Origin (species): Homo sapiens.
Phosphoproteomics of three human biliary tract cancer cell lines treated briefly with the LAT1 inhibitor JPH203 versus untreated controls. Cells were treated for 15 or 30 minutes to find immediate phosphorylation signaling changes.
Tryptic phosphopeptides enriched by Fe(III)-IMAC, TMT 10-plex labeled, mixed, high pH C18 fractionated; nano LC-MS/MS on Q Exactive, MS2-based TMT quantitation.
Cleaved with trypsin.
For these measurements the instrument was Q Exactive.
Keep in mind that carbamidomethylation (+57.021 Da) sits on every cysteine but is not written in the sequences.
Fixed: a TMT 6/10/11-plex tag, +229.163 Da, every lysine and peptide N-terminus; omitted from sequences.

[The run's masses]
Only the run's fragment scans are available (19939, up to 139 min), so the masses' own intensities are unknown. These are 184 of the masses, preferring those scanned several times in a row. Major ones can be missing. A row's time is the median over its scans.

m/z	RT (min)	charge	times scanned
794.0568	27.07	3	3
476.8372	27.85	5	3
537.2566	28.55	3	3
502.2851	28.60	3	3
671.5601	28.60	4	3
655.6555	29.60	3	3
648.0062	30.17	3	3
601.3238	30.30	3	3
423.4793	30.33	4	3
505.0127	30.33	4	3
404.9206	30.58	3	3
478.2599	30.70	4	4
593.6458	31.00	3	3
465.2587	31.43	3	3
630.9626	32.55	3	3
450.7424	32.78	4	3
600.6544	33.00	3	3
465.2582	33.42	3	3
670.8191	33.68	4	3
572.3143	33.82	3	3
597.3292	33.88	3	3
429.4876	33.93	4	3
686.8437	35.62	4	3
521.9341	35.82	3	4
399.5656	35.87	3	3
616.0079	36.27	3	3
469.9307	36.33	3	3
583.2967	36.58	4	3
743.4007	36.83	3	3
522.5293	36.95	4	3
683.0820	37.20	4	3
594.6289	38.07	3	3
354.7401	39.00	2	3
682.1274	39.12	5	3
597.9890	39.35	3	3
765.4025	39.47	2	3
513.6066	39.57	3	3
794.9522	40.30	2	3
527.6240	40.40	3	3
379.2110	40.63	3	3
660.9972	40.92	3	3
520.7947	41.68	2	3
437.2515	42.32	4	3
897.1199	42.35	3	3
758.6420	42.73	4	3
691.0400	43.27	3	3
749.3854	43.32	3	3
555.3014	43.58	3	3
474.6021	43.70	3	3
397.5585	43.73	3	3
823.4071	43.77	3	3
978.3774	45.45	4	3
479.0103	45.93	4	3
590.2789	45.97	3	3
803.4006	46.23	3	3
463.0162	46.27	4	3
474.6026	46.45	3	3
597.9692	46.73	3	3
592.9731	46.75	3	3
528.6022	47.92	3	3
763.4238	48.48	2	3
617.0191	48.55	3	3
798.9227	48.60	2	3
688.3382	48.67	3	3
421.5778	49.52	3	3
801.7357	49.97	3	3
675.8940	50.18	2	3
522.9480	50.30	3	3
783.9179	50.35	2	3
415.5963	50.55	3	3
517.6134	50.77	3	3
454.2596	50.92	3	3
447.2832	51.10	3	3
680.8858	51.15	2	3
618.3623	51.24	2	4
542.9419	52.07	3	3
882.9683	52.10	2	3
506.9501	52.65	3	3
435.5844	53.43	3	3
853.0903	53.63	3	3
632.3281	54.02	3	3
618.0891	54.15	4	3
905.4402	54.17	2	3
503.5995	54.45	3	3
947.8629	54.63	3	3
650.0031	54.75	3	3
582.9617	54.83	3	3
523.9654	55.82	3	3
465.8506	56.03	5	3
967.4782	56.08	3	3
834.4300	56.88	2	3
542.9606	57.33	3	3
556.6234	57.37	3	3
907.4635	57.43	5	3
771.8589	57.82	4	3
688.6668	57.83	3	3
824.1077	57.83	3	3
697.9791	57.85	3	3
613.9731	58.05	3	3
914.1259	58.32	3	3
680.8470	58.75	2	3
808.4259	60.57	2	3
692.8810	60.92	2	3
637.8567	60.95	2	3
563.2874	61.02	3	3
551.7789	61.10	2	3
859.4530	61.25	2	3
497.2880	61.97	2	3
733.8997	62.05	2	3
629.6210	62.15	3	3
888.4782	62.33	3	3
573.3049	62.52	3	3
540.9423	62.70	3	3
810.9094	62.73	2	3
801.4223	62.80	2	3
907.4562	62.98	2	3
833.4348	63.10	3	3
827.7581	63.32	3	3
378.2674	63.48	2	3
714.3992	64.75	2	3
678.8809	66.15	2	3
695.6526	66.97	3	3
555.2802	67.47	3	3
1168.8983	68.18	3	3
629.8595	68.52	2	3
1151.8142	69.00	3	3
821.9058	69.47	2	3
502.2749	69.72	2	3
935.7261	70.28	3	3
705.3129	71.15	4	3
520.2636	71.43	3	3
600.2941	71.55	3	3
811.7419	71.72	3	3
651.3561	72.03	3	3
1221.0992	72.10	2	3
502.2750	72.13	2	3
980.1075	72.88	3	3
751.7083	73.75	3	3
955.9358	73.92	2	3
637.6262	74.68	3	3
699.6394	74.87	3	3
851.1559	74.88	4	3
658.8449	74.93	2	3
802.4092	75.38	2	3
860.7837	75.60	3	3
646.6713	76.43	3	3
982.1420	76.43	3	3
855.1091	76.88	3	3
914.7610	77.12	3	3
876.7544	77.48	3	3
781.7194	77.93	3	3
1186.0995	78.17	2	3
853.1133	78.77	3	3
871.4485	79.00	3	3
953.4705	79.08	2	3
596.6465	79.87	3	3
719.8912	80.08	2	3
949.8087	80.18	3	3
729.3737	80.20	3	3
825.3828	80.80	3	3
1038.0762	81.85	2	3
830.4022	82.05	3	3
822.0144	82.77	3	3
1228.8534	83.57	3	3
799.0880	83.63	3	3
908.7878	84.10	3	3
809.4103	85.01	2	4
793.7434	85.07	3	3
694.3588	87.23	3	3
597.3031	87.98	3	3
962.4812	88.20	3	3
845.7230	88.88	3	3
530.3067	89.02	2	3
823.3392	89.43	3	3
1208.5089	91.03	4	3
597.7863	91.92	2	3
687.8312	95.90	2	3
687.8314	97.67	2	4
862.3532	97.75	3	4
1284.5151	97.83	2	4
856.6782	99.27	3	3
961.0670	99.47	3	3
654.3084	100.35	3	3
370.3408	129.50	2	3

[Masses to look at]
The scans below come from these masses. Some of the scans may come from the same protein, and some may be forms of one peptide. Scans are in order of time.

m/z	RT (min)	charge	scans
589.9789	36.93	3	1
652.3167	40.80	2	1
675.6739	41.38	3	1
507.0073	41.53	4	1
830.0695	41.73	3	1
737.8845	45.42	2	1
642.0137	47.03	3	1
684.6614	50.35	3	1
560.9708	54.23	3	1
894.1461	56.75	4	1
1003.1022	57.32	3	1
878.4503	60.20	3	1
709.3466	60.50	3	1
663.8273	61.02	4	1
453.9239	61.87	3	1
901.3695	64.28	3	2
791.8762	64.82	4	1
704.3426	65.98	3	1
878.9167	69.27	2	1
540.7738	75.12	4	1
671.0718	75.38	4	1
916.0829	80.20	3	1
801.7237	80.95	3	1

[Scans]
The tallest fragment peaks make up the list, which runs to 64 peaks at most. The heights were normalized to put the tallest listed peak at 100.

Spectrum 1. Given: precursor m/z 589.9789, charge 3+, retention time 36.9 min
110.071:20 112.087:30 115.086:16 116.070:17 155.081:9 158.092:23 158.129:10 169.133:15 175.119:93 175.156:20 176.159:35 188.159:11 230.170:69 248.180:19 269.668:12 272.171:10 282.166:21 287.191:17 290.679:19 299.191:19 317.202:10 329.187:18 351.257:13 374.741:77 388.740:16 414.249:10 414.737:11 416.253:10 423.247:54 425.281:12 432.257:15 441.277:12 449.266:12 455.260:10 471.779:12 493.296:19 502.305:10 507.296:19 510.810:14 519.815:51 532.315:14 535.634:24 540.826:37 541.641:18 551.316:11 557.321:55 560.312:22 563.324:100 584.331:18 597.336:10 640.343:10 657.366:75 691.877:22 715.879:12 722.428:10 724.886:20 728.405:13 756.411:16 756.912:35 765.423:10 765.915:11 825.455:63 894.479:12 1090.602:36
Candidate: GHRPVS(ph)PAPGASGLR - confident
Assigned peaks:
110.071  immonium H
112.087  immonium R-NH3
155.081  internal PG
158.092  y1-NH3
175.119  y1
230.170  intact tag
282.166  b3-NH3^2
287.191  b1
290.679  b3^2
329.187  y7^2
388.740  b5^2
414.249  y4-H2O
423.247  b6-H3PO4^2
432.257  y4
471.779  b7-H3PO4^2
507.296  b8-H3PO4^2
557.321  prec-H3PO4^3
560.312  y6
563.324  b3-NH3
584.331  b10-H3PO4^2
640.343  y7-NH3
657.366  y7
691.877  b13-H3PO4^2
728.405  y8
825.455  y9
894.479  y10-H3PO4
1090.602  y12-H3PO4

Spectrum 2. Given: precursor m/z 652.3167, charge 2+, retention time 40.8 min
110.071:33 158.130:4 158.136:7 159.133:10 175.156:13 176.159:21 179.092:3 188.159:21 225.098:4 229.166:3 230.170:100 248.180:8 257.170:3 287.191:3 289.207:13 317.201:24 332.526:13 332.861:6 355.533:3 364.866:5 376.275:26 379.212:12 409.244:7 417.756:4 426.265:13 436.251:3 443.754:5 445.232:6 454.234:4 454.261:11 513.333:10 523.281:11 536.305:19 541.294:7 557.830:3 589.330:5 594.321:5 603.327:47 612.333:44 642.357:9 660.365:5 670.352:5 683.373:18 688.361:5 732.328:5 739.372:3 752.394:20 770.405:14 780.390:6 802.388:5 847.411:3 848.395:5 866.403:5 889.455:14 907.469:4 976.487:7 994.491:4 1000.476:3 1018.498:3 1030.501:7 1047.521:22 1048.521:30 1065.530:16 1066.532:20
Candidate: unidentified

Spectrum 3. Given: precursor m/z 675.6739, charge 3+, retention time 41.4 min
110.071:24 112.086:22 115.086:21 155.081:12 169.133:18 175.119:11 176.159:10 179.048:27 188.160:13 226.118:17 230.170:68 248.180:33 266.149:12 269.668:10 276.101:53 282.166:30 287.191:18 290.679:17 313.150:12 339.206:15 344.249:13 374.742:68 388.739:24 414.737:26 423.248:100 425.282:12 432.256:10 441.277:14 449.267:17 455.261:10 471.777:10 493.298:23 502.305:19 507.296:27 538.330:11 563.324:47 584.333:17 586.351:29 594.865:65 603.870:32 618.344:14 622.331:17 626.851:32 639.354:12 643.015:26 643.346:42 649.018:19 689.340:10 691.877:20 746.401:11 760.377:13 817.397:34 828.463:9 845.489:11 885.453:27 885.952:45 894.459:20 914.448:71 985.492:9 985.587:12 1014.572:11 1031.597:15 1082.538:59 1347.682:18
Relative to scan 1, this peptide measures about 257.09 Da heavier. Shared peaks include that scan's b1, b3^2 and b5^2. Moved by the same mass: that scan's y4 to 689.340 (y6 here), y6 to 817.397 (y8 here), y7 to 914.448 (y9 here), y8 to 985.492 (y10 here), y9 to 1082.538 (y11 here).
Candidate: GHRPVS(ph)PAPGASGLRPC - confident
Assigned peaks:
110.071  immonium H
112.086  immonium R-NH3
155.081  internal PG
179.048  y1
226.118  internal APG
230.170  intact tag
266.149  internal PAP
276.101  y2
282.166  b3-NH3^2
287.191  b1
290.679  b3^2
313.150  internal PGAS
339.206  b4^2
388.739  b5^2
423.248  b6-H3PO4^2
471.777  b7-H3PO4^2
507.296  b8-H3PO4^2
563.324  b3-NH3
584.333  b10-H3PO4^2
643.015  prec-H3PO4^3
643.346  prec-H3PO4^3+i
689.340  y6
691.877  b13-H3PO4^2
760.377  y7
817.397  y8
845.489  b6-H3PO4
914.448  y9
985.492  y10
1082.538  y11
1347.682  y14-H3PO4

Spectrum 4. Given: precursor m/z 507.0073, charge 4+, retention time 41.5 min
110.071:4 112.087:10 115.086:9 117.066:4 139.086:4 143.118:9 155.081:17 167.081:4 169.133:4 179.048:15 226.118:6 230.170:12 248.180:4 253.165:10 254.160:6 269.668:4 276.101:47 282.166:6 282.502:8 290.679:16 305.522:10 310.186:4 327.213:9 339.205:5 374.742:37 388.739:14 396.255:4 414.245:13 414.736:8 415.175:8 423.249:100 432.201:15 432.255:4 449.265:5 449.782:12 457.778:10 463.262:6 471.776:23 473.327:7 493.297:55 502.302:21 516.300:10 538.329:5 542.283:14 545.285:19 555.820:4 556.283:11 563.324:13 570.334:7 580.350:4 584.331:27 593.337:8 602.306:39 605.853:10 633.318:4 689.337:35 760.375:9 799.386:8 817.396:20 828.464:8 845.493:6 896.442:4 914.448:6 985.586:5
Same neutral mass as scan 3, at another charge and at about the same time. Shared peaks include scan 3's b4^2, b5^2, y1, y2, y6, y7, y8 and y9.
Candidate: GHRPVS(ph)PAPGASGLRPC - confident
Assigned peaks:
110.071  immonium H
112.087  immonium R-NH3
155.081  internal PG
179.048  y1
226.118  internal APG
230.170  intact tag
254.160  internal RP
276.101  y2
282.166  b3-NH3^2
290.679  b3^2
327.213  internal GLR
339.205  b4^2
388.739  b5^2
396.255  a2
414.245  internal SGLR
415.175  y3-NH3
423.249  b6-H3PO4^2
432.201  y3
471.776  b7-H3PO4^2
545.285  y4
555.820  b9-H3PO4^2
556.283  b8^2
563.324  b3-NH3
580.350  b3
584.331  b10-H3PO4^2
602.306  y5
633.318  b10^2
689.337  y6
760.375  y7
799.386  y8-H2O
817.396  y8
845.493  b6-H3PO4
896.442  y9-H2O
914.448  y9

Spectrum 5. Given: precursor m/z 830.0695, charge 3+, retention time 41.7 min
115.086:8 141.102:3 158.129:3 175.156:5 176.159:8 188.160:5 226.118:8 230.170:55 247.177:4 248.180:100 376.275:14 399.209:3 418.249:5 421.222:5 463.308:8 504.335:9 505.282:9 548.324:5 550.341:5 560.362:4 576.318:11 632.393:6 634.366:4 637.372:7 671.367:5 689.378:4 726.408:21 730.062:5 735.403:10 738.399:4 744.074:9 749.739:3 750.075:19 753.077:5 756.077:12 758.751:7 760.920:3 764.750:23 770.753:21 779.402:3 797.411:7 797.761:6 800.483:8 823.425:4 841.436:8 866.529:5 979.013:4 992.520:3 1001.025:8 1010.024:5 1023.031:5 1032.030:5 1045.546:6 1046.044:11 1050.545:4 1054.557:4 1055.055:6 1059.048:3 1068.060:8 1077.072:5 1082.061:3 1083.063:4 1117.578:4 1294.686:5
Candidate: no reliable match

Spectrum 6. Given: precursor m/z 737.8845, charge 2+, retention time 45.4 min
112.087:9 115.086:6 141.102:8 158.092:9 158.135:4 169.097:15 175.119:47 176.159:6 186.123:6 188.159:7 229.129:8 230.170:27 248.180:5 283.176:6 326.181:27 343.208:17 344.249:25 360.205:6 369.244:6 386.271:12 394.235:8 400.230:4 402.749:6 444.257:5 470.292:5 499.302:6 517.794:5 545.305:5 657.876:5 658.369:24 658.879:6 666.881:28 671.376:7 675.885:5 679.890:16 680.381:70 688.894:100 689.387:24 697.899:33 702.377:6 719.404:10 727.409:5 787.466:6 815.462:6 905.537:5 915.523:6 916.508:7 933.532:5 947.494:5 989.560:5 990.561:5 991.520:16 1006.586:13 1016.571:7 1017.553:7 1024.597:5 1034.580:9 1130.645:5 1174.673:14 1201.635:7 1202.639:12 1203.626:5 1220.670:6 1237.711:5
Candidate: RTYS(ph)LTTPAR - confident
Assigned peaks:
112.087  immonium R-NH3
158.092  y1-NH3
175.119  y1
229.129  y2-NH3
230.170  intact tag
326.181  y3-NH3
343.208  y3
386.271  b1
444.257  y4
470.292  b2-NH3
517.794  b7-H3PO4^2
545.305  y5
688.894  prec-H3PO4^2
719.404  b4-H3PO4
727.409  y7-H3PO4
933.532  b6-H3PO4
991.520  y9-H3PO4
1034.580  b7-H3PO4

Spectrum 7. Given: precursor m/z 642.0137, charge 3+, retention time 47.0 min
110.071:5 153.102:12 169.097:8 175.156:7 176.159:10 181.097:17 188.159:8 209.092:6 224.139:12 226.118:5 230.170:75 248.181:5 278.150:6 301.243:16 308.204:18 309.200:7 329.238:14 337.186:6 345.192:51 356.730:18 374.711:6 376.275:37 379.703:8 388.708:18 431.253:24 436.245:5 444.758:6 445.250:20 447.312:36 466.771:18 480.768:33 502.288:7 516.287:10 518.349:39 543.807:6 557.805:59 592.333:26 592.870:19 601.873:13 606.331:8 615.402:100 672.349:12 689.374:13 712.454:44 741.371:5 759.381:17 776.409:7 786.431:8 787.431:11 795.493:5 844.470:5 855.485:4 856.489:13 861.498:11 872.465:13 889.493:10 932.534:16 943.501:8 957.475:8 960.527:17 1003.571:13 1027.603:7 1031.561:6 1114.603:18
Candidate: SRTDSLAAT(ph)PPAAK - confident
Assigned peaks:
169.097  internal PA
230.170  intact tag
308.204  y4^2
337.186  internal PPAA
345.192  b4^2
356.730  y5^2
376.275  y1
379.703  b5-H2O^2
388.708  b5^2
436.245  b6-H2O^2
445.250  b6^2
447.312  y2
480.768  b7^2
516.287  b8^2
518.349  y3
557.805  b9-H3PO4^2
606.331  b10-H3PO4^2
615.402  y4
672.349  b4-NH3
689.374  b4
712.454  y5
759.381  b5-NH3
776.409  b5
795.493  y6-H3PO4
861.498  a6
872.465  b6-NH3
889.493  b6
932.534  a7
943.501  b7-NH3
960.527  b7
1003.571  a8
1031.561  b8
1114.603  b9-H3PO4

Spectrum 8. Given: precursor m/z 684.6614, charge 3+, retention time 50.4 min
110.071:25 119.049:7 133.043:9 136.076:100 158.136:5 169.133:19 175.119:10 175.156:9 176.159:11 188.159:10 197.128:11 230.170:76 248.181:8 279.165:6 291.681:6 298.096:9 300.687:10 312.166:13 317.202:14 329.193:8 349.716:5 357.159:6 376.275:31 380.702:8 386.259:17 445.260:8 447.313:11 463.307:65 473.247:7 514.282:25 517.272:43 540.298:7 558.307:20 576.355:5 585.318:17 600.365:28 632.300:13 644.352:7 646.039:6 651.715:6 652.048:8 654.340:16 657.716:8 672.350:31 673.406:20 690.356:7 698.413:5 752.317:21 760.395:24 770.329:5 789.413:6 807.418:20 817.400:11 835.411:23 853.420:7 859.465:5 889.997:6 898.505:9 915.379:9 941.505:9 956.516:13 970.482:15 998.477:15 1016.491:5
Candidate: SQS(ph)ASYYPVCHSK - confident
Assigned peaks:
110.071  immonium H
133.043  immonium C(cam)
136.076  immonium Y
169.133  internal PV-CO
197.128  internal PV
230.170  intact tag
291.681  y3-H2O^2
298.096  internal CH
300.687  y3^2
317.202  b1
357.159  internal PVC
376.275  y1
380.702  y4^2
445.260  b2
463.307  y2
514.282  b3-H3PO4
585.318  b4-H3PO4
600.365  y3
672.350  b5-H3PO4
752.317  b5-H2O
760.395  y4
770.329  b5
835.411  b6-H3PO4
859.465  y5
915.379  b6-H2O
956.516  y6
998.477  b7-H3PO4

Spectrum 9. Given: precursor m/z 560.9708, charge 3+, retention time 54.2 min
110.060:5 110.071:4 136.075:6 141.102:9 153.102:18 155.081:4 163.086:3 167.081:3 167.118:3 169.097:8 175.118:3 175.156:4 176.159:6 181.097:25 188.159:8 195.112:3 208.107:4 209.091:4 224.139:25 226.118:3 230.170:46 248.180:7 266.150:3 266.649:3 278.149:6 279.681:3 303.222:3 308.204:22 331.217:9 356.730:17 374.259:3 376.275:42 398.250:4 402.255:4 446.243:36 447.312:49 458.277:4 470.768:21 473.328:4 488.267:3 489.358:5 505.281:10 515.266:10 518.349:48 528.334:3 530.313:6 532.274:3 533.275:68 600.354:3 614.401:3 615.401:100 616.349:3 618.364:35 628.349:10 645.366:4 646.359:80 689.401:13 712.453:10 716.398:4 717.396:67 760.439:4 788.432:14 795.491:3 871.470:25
Compared with scan 7, this peptide measures about 243.13 Da lighter. Recurring here: that scan's y1, y2, y3, y4, y4^2, y5 and y5^2. Moved by the same mass: scan 7's b4 to 446.243 (b2 here), b5 to 533.275 (b3 here), b6 to 646.359 (b4 here), b7 to 717.396 (b5 here), b8 to 788.432 (b6 here).
Candidate: TDSLAAT(ph)PPAAK - confident
Assigned peaks:
141.102  internal PA-CO
167.118  internal PP-CO
169.097  internal PA
195.112  internal PP
230.170  intact tag
266.150  internal PPA
303.222  a1
308.204  y4^2
331.217  b1
356.730  y5^2
376.275  y1
398.250  y6-H3PO4^2
446.243  b2
447.312  y2
505.281  a3
515.266  b3-H2O
518.349  y3
533.275  b3
615.401  y4
618.364  a4
628.349  b4-H2O
646.359  b4
689.401  a5
712.453  y5
717.396  b5
760.439  a6
788.432  b6
795.491  y6-H3PO4
871.470  b7-H3PO4

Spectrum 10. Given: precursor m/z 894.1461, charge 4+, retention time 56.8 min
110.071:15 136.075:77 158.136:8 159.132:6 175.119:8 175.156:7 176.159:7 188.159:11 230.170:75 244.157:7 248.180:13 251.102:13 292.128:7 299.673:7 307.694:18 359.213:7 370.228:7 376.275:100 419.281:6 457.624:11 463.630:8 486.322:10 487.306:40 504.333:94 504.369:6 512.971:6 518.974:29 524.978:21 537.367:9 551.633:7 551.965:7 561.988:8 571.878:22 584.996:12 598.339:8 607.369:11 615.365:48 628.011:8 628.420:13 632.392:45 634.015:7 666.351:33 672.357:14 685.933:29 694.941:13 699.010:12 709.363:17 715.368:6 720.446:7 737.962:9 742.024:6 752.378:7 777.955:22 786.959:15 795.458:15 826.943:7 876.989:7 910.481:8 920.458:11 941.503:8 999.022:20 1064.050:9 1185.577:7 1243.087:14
Candidate: EKKS(ph)LDS(ph)DES(ph)EDEEDDYQQK - confident
Assigned peaks:
136.075  immonium Y
230.170  intact tag
244.157  y2-NH3^2
292.128  internal YQ
359.213  b1
376.275  y1
486.322  y2-H2O
487.306  y2-NH3
504.333  y2
537.367  b3^2
571.878  b4-H3PO4^2
615.365  y3-NH3
628.420  b5-H3PO4^2
632.392  y3
685.933  b6-H3PO4^2
795.458  y4
826.943  b8-H3PO4^2
910.481  y5

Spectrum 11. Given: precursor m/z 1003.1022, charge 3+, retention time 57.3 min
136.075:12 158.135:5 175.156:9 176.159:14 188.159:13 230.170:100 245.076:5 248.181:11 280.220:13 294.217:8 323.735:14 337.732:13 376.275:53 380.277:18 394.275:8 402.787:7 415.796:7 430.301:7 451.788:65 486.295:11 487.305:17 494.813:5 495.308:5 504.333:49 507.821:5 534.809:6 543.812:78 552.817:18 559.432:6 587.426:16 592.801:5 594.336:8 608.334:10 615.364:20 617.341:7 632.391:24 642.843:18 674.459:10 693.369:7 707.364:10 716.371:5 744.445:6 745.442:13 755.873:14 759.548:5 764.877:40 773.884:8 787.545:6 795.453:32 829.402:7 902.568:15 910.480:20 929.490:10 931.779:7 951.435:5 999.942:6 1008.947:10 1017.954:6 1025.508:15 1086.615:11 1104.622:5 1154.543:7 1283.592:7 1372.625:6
Against scan 10, the neutral mass is about 566.27 Da lighter. Shared peaks include that scan's y1, y2, y3, y4 and y5.
Candidate: KSLDS(ph)DES(ph)EDEEDDYQQK - confident
Assigned peaks:
136.075  immonium Y
230.170  intact tag
245.076  internal DE
294.217  b1^2
337.732  b2^2
376.275  y1
394.275  b3^2
451.788  b4^2
486.295  b5-H3PO4^2
487.305  y2-NH3
504.333  y2
543.812  b6-H3PO4^2
559.432  a1
587.426  b1
592.801  b6^2
608.334  b7-H3PO4^2
615.364  y3-NH3
632.391  y3
674.459  b2
759.548  a3
787.545  b3
795.453  y4
902.568  b4
910.480  y5
1025.508  y6
1086.615  b6-H3PO4
1154.543  y7
1283.592  y8

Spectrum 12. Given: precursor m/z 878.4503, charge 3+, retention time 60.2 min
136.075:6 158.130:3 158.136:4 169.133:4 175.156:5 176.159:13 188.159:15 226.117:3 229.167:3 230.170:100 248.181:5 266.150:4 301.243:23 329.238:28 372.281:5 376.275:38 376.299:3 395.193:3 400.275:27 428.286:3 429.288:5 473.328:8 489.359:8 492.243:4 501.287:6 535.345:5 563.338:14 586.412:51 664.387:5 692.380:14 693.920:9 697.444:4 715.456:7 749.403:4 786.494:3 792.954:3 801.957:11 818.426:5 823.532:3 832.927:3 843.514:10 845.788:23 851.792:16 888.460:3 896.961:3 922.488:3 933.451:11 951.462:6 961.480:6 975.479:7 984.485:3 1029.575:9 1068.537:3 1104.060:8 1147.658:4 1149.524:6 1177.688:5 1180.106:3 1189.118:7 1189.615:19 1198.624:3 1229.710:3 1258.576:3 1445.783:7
Candidate: VAYEGSDS(ph)EKGEGAEPLK - leaning; else VAYEGS(ph)DSEKGEGAEPLK - doubtful
Assigned peaks (top candidate):
136.075  immonium Y
230.170  intact tag
301.243  a1
329.238  b1
372.281  a2
376.275  y1
400.275  b2
489.359  y2
535.345  a3
563.338  b3
586.412  y3
664.387  a4
692.380  b4
693.920  y9^2
697.444  y4-H2O
715.456  y4
749.403  b5
786.494  y5
792.954  y11-H3PO4^2
818.426  b6-H2O
843.514  y6
845.788  prec-H3PO4^3
922.488  y14-H3PO4^2
933.451  b7-H2O
951.462  b7
975.479  b15-H3PO4^2
1029.575  y8
1068.537  y16-H3PO4^2
1104.060  y17-H3PO4^2
1149.524  b9-H3PO4

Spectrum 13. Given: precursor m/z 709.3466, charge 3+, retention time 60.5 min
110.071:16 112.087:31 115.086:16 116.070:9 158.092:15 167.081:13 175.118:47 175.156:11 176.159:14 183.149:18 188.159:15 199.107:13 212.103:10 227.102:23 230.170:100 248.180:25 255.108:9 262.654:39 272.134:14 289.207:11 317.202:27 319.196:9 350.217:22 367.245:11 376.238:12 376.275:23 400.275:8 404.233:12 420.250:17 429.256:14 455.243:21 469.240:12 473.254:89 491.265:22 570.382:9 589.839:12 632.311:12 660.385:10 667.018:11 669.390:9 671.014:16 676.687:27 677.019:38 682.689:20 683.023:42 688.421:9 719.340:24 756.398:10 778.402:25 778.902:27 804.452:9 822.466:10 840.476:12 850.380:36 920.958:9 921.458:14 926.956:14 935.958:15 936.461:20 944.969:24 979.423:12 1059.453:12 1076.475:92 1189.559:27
Candidate: SSS(ph)PIRLPEMSGGQTNR - confident
Assigned peaks:
112.087  immonium R-NH3
158.092  y1-NH3
175.118  y1
230.170  intact tag
272.134  y2-NH3
289.207  a1
317.202  b1
367.245  internal PIR
376.238  a2
404.233  b2
420.250  b6-H3PO4^2
469.240  b6^2
473.254  b3-H3PO4
589.839  b9-H3PO4^2
632.311  y6
676.687  prec-H3PO4^3
677.019  prec-H3PO4^3+i
719.340  y7
778.402  y14^2
778.902  y14^2+i
850.380  y8
979.423  y9
1059.453  y10-NH3
1076.475  y10
1189.559  y11

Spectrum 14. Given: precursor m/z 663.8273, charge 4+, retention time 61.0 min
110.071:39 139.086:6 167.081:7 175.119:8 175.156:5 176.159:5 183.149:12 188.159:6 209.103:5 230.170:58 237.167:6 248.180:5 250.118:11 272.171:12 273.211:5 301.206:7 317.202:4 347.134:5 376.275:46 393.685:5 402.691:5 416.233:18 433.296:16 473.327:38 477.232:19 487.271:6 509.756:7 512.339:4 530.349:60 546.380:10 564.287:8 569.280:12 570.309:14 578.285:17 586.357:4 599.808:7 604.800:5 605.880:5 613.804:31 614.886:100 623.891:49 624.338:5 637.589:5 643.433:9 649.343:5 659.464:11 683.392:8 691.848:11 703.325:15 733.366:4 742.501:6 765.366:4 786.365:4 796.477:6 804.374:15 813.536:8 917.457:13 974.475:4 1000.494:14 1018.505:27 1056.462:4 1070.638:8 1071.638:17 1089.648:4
Candidate: SCPETLTHAVGM(ox)SES(ph)PIGPK - fairly confident; else SCPETLTHAVGM(ox)S(ph)ESPIGPK - doubtful
Assigned peaks (top candidate):
110.071  immonium H
209.103  internal HA
230.170  intact tag
237.167  y2^2
317.202  b1
376.275  y1
473.327  y2
477.232  b2
509.756  y7-H2O^2
512.339  y3-H2O
530.349  y3
569.280  b8-H2O^2
578.285  b8^2
604.800  b9-H2O^2
613.804  b9^2
643.433  y4
691.848  b11^2
703.325  b4
765.366  b12^2
786.365  b5-H2O
804.374  b5
917.457  b6
1000.494  b7-H2O
1018.505  b7

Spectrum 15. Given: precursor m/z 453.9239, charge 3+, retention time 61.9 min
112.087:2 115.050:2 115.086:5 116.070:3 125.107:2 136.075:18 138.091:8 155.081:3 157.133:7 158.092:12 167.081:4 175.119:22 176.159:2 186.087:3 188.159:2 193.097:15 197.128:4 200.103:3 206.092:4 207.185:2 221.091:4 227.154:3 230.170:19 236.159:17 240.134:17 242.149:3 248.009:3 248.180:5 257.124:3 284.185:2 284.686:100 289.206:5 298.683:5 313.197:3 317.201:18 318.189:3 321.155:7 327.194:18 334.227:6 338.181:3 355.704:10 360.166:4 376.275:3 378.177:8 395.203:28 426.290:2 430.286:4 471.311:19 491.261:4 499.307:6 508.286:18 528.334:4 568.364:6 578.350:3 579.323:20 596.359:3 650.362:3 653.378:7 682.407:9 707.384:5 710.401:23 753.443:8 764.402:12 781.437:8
Candidate: SLS(-h2o)PGGAALGYR - fairly confident
Assigned peaks:
112.087  immonium R-NH3
115.050  internal GG
136.075  immonium Y
155.081  internal PG
158.092  y1-NH3
167.081  internal S(-h2o)P
175.119  y1
186.087  internal GGA
193.097  internal GY-CO
200.103  internal GAA
221.091  internal GY
230.170  intact tag
242.149  internal ALG
257.124  internal GGAA
289.206  a1
317.201  b1
321.155  y2-NH3
338.181  y2
378.177  y3-NH3
395.203  y3
430.286  b2
471.311  a3
491.261  y4-NH3
499.307  b3
508.286  y4
568.364  a4
578.350  b4-H2O
579.323  y5
596.359  b4
650.362  y6
653.378  b5
682.407  a6
707.384  y7
710.401  b6
753.443  a7
764.402  y8
781.437  b7

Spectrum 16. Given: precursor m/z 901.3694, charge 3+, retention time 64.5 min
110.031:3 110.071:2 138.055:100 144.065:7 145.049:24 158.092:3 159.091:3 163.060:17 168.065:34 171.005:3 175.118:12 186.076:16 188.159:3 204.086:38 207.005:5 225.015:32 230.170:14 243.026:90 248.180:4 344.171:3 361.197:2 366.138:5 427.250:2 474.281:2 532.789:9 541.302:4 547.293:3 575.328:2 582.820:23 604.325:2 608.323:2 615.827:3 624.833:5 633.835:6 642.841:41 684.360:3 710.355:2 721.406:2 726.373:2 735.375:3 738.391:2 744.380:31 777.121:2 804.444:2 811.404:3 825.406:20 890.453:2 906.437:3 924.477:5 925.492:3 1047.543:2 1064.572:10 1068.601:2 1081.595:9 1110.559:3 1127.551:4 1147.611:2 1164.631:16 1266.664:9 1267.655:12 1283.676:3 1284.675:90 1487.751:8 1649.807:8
Candidate: IGDPQLVICM(ox)DCS(ph)ADT(ph)MTNR - doubtful; else IGDPQLVICM(ox)DCSADT(ph)MT(ph)NR - doubtful; else IGDPQLVICM(ox)DCS(ph)ADTMT(ph)NR - doubtful
Assigned peaks (top candidate):
158.092  y1-NH3
175.118  y1
230.170  intact tag
1487.751  b11

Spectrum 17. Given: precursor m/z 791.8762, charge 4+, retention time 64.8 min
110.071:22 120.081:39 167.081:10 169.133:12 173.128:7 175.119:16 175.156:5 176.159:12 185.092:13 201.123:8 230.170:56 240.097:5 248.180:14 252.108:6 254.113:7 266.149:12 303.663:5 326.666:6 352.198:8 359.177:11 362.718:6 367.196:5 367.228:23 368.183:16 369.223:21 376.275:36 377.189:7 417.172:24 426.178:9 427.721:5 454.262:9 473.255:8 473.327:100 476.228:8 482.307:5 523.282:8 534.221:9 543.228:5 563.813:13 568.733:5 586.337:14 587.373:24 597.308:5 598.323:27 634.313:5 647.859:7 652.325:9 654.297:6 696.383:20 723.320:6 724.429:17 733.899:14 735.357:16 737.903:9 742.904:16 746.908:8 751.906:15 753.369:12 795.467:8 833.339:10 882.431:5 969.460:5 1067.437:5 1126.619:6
Candidate: HSS(ph)ETFSSTTTVTPVS(ph)PSFAHNPK - fairly confident; else HS(ph)SETFSSTTTVTPVS(ph)PSFAHNPK - doubtful
Assigned peaks (top candidate):
110.071  immonium H
120.081  immonium F
167.081  internal PS-H2O
173.128  internal TV-CO
185.092  internal PS
201.123  internal TV
230.170  intact tag
252.108  internal HN
326.666  b4-H3PO4^2
362.718  y4^2
367.228  b1
376.275  y1
377.189  b5-H3PO4^2
417.172  b5-H2O^2
426.178  b5^2
454.262  b2
473.327  y2
523.282  b3-H3PO4
534.221  b7-H2O^2
543.228  b7^2
563.813  y8^2
587.373  y3
598.323  y9-H3PO4^2
647.859  y10-H3PO4^2
652.325  b4-H3PO4
654.297  internal PSFAHN
696.383  y11-H3PO4^2
724.429  y4
746.908  y12-H3PO4^2
753.369  b5-H3PO4
795.467  y5
833.339  b5-H2O
1067.437  b7-H2O
1126.619  y8

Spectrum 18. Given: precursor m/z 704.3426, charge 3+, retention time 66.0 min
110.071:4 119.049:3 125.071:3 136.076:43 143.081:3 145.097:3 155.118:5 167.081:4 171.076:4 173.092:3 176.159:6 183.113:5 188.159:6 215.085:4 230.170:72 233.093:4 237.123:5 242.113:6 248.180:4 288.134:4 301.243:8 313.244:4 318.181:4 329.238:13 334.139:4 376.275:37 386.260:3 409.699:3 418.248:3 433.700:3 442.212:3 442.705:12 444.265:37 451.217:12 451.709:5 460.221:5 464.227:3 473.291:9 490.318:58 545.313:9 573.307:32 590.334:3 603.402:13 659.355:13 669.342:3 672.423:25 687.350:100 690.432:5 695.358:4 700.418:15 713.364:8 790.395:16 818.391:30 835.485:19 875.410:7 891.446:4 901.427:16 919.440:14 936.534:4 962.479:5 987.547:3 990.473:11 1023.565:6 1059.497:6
Candidate: VDENMTASTYS(ph)LNK - fairly confident
Assigned peaks:
136.076  immonium Y
145.097  internal TA-CO
173.092  internal TA
230.170  intact tag
301.243  a1
329.238  b1
376.275  y1
418.248  y5-H3PO4^2
444.265  b2
473.291  y2-NH3
490.318  y2
545.313  a3
573.307  b3
603.402  y3
659.355  a4
669.342  b4-H2O
672.423  y4-H3PO4
687.350  b4
790.395  a5
818.391  b5
835.485  y5-H3PO4
891.446  a6
901.427  b6-H2O
919.440  b6
936.534  y6-H3PO4
962.479  a7
990.473  b7
1023.565  y7-H3PO4
1059.497  b8-H2O

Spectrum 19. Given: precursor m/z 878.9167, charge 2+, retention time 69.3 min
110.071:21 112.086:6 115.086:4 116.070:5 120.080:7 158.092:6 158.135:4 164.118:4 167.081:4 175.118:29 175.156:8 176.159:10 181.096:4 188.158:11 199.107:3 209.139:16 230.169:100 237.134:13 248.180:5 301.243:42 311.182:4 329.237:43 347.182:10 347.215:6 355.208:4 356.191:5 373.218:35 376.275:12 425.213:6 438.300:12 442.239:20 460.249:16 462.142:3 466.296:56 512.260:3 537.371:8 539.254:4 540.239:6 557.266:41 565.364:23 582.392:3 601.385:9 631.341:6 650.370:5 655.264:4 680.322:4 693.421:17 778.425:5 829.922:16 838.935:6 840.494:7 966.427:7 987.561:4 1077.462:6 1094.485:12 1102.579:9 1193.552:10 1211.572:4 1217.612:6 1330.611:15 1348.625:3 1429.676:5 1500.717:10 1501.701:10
Candidate: VHVQFFDDS(ph)PTR - confident
Assigned peaks:
110.071  immonium H
112.086  immonium R-NH3
120.080  immonium F
158.092  y1-NH3
175.118  y1
181.096  internal PT-H2O
199.107  internal PT
209.139  internal HV-CO
230.169  intact tag
237.134  internal HV
301.243  a1
329.237  b1
355.208  y3-H2O
356.191  y3-NH3
373.218  y3
438.300  a2
442.239  y4-H3PO4
466.296  b2
512.260  internal HVQF
537.371  a3
557.266  y5-H3PO4
565.364  b3
693.421  b4
829.922  prec-H3PO4^2
840.494  b5
966.427  y8-H3PO4
987.561  b6
1094.485  y9-H3PO4
1102.579  b7
1193.552  y10-H3PO4
1217.612  b8
1330.611  y11-H3PO4

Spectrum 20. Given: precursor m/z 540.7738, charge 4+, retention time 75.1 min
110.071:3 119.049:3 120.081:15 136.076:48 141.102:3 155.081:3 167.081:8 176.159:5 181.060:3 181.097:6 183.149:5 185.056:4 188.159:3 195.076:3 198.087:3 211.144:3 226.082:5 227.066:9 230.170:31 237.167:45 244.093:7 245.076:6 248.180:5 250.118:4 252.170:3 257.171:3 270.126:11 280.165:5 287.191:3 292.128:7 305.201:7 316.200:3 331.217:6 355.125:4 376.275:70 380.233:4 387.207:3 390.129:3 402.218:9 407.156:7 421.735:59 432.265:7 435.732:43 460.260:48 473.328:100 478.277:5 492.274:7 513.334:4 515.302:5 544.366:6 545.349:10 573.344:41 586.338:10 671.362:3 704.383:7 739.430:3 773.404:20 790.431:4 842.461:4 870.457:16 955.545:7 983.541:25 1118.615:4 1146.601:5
Candidate: TEIMS(ph)PLYQDEAPK - confident
Assigned peaks:
136.076  immonium Y
183.149  internal PL-CO
211.144  internal PL
227.066  internal DE-H2O
230.170  intact tag
237.167  y2^2
244.093  internal QD
245.076  internal DE
292.128  internal YQ
331.217  b1
376.275  y1
407.156  internal YQD
432.265  a2
460.260  b2
473.328  y2
544.366  y3
545.349  a3
573.344  b3
704.383  b4
773.404  b5-H3PO4
870.457  b6-H3PO4
983.541  b7-H3PO4
1146.601  b8-H3PO4

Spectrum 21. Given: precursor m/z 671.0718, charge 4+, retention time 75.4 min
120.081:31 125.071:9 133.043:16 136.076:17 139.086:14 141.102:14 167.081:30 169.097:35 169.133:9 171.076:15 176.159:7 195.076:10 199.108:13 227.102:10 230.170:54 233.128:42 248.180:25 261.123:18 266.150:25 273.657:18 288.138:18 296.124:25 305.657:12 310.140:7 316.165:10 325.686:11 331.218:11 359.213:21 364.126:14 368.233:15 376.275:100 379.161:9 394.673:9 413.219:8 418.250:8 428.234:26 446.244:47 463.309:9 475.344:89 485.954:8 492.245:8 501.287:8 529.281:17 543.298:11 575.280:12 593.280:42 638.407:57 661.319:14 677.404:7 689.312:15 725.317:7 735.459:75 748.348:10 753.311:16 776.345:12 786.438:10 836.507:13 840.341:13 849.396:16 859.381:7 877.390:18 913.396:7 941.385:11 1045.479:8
Candidate: ESM(ox)CSTPAFPVS(ph)PETPYVK - leaning; else ESM(ox)CST(ph)PAFPVSPETPYVK - doubtful
Assigned peaks (top candidate):
120.081  immonium F
133.043  immonium C(cam)
136.076  immonium Y
141.102  internal PA-CO
169.097  internal PA
199.108  internal TP
227.102  internal PE
230.170  intact tag
233.128  internal PY-CO
261.123  internal PY
316.165  internal PAF
331.218  a1
359.213  b1
364.126  internal PVS(ph)
368.233  y4^2
376.275  y1
413.219  internal PAFP
418.250  a2
428.234  b2-H2O
446.244  b2
475.344  y2
529.281  b3-CH4SO
593.280  b3
638.407  y3
689.312  b4-CH4SO
725.317  a4
735.459  y4
753.311  b4
776.345  b5-CH4SO
836.507  y5
840.341  b5
877.390  b6-CH4SO
913.396  a6
941.385  b6
1045.479  b8-CH4SO

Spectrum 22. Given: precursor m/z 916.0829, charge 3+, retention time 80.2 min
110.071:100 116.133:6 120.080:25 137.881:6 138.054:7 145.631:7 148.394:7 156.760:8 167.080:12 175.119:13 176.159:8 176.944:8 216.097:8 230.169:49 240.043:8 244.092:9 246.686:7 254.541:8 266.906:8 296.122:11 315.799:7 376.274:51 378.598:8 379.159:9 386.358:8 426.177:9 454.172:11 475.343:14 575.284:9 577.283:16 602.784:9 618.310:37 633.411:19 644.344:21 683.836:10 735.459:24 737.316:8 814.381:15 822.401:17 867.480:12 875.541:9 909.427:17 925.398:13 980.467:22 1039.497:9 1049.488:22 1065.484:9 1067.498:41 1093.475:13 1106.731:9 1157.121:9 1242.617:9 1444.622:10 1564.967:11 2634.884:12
Candidate: ESMCSTPAFPVS(ph)PET(ph)PYVK with an M+1 precursor - fairly confident
Assigned peaks:
120.080  immonium F
230.169  intact tag
376.274  y1
475.343  y2
577.283  b3
735.459  y4
737.316  b4
925.398  b6
1065.484  a8
1093.475  b8

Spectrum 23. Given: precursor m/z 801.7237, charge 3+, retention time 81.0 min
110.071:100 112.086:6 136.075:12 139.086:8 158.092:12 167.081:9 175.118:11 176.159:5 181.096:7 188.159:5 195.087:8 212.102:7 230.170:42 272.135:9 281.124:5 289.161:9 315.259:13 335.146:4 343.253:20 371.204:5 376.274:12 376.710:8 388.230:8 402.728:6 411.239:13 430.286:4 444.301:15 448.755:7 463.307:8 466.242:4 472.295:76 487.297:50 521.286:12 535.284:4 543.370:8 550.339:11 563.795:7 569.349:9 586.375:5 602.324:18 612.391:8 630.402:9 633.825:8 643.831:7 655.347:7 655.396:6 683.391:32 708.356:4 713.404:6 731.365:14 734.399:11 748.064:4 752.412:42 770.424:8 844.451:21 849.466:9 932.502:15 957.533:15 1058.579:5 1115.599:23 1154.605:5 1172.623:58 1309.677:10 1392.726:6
Candidate: LEPNS(ph)PM(ox)HGGTLLEDVVGGR - confident
Assigned peaks:
110.071  immonium H
112.086  immonium R-NH3
158.092  y1-NH3
175.118  y1
195.087  internal HG
212.102  internal PN
230.170  intact tag
272.135  y3-NH3
289.161  y3
315.259  a1
343.253  b1
371.204  y4-NH3
388.230  y4
444.301  a2
472.295  b2
487.297  y5
521.286  y10-NH3^2
569.349  b3
602.324  y6
655.347  y13^2
655.396  a4
683.391  b4
731.365  y7
752.412  b5-H3PO4
844.451  y8
849.466  b6-H3PO4
957.533  y9
1058.579  y10
1115.599  y11
1154.605  y12-H2O
1172.623  y12
1309.677  y13
1392.726  y14-CH4SO

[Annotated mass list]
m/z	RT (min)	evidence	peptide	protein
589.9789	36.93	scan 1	GHRPVS(ph)PAPGASGLR	RLF
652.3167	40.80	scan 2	unknown	-
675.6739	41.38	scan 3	GHRPVS(ph)PAPGASGLRPC	RLF
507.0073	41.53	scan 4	GHRPVS(ph)PAPGASGLRPC	RLF
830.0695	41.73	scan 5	unknown	-
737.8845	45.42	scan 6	RTYS(ph)LTTPAR	IRS2
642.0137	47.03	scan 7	SRTDSLAAT(ph)PPAAK	IRS2
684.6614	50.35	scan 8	SQS(ph)ASYYPVCHSK	TANC2
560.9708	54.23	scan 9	TDSLAAT(ph)PPAAK	IRS2
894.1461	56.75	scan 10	EKKS(ph)LDS(ph)DES(ph)EDEEDDYQQK	PDAP1
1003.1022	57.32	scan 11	KSLDS(ph)DES(ph)EDEEDDYQQK	PDAP1
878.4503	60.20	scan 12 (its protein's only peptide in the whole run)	VAYEGSDS(ph)EKGEGAEPLK (site uncertain)	NTHL1 (rests on one peptide)
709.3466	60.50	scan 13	SSS(ph)PIRLPEMSGGQTNR	PIKFYVE
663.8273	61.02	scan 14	SCPETLTHAVGM(ox)SES(ph)PIGPK (site uncertain)	TNS3
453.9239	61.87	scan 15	SLS(-h2o)PGGAALGYR	RBM15
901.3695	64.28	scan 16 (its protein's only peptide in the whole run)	IGDPQLVICM(ox)DCS(ph)ADT(ph)MTNR (only a guess)	AK5, if the peptide is right (rests on one peptide)
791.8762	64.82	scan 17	HSS(ph)ETFSSTTTVTPVS(ph)PSFAHNPK (site uncertain)	IRS2
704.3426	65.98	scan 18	VDENMTASTYS(ph)LNK	TANC2
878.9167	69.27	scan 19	VHVQFFDDS(ph)PTR	MSH6
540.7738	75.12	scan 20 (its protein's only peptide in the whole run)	TEIMS(ph)PLYQDEAPK	FTSJ3 (rests on one peptide)
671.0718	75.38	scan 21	ESM(ox)CSTPAFPVS(ph)PETPYVK (site uncertain)	TNS3
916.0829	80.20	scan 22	ESMCSTPAFPVS(ph)PET(ph)PYVK with an M+1 precursor	TNS3
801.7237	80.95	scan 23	LEPNS(ph)PM(ox)HGGTLLEDVVGGR	HAUS6

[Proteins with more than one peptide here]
- Scans 1, 3 and 4: 2 peptides of Zinc finger protein Rlf (RLF, Q13129). These scans cover residues 36-52 of its 1914 residues.
- Scans 6, 7, 9 and 17: 4 peptides of Insulin receptor substrate 2 (IRS2, Q9Y4H2). These scans cover residues 342-355, 574-583 and 1147-1170 of its 1338 residues.
- Scans 8 and 18: 2 peptides of Protein TANC2 (TANC2, Q9HCD6). These scans cover residues 228-241 and 1720-1732 of its 1990 residues.
- Scans 10 and 11: 2 peptides of 28 kDa heat- and acid-stable phosphoprotein (PDAP1, Q13442). These scans cover residues 54-73 of its 181 residues.
- Scans 14, 21 and 22: 2 peptides of Tensin-3 (TNS3, Q68CZ2). These scans cover residues 839-857 and 887-906 of its 1445 residues.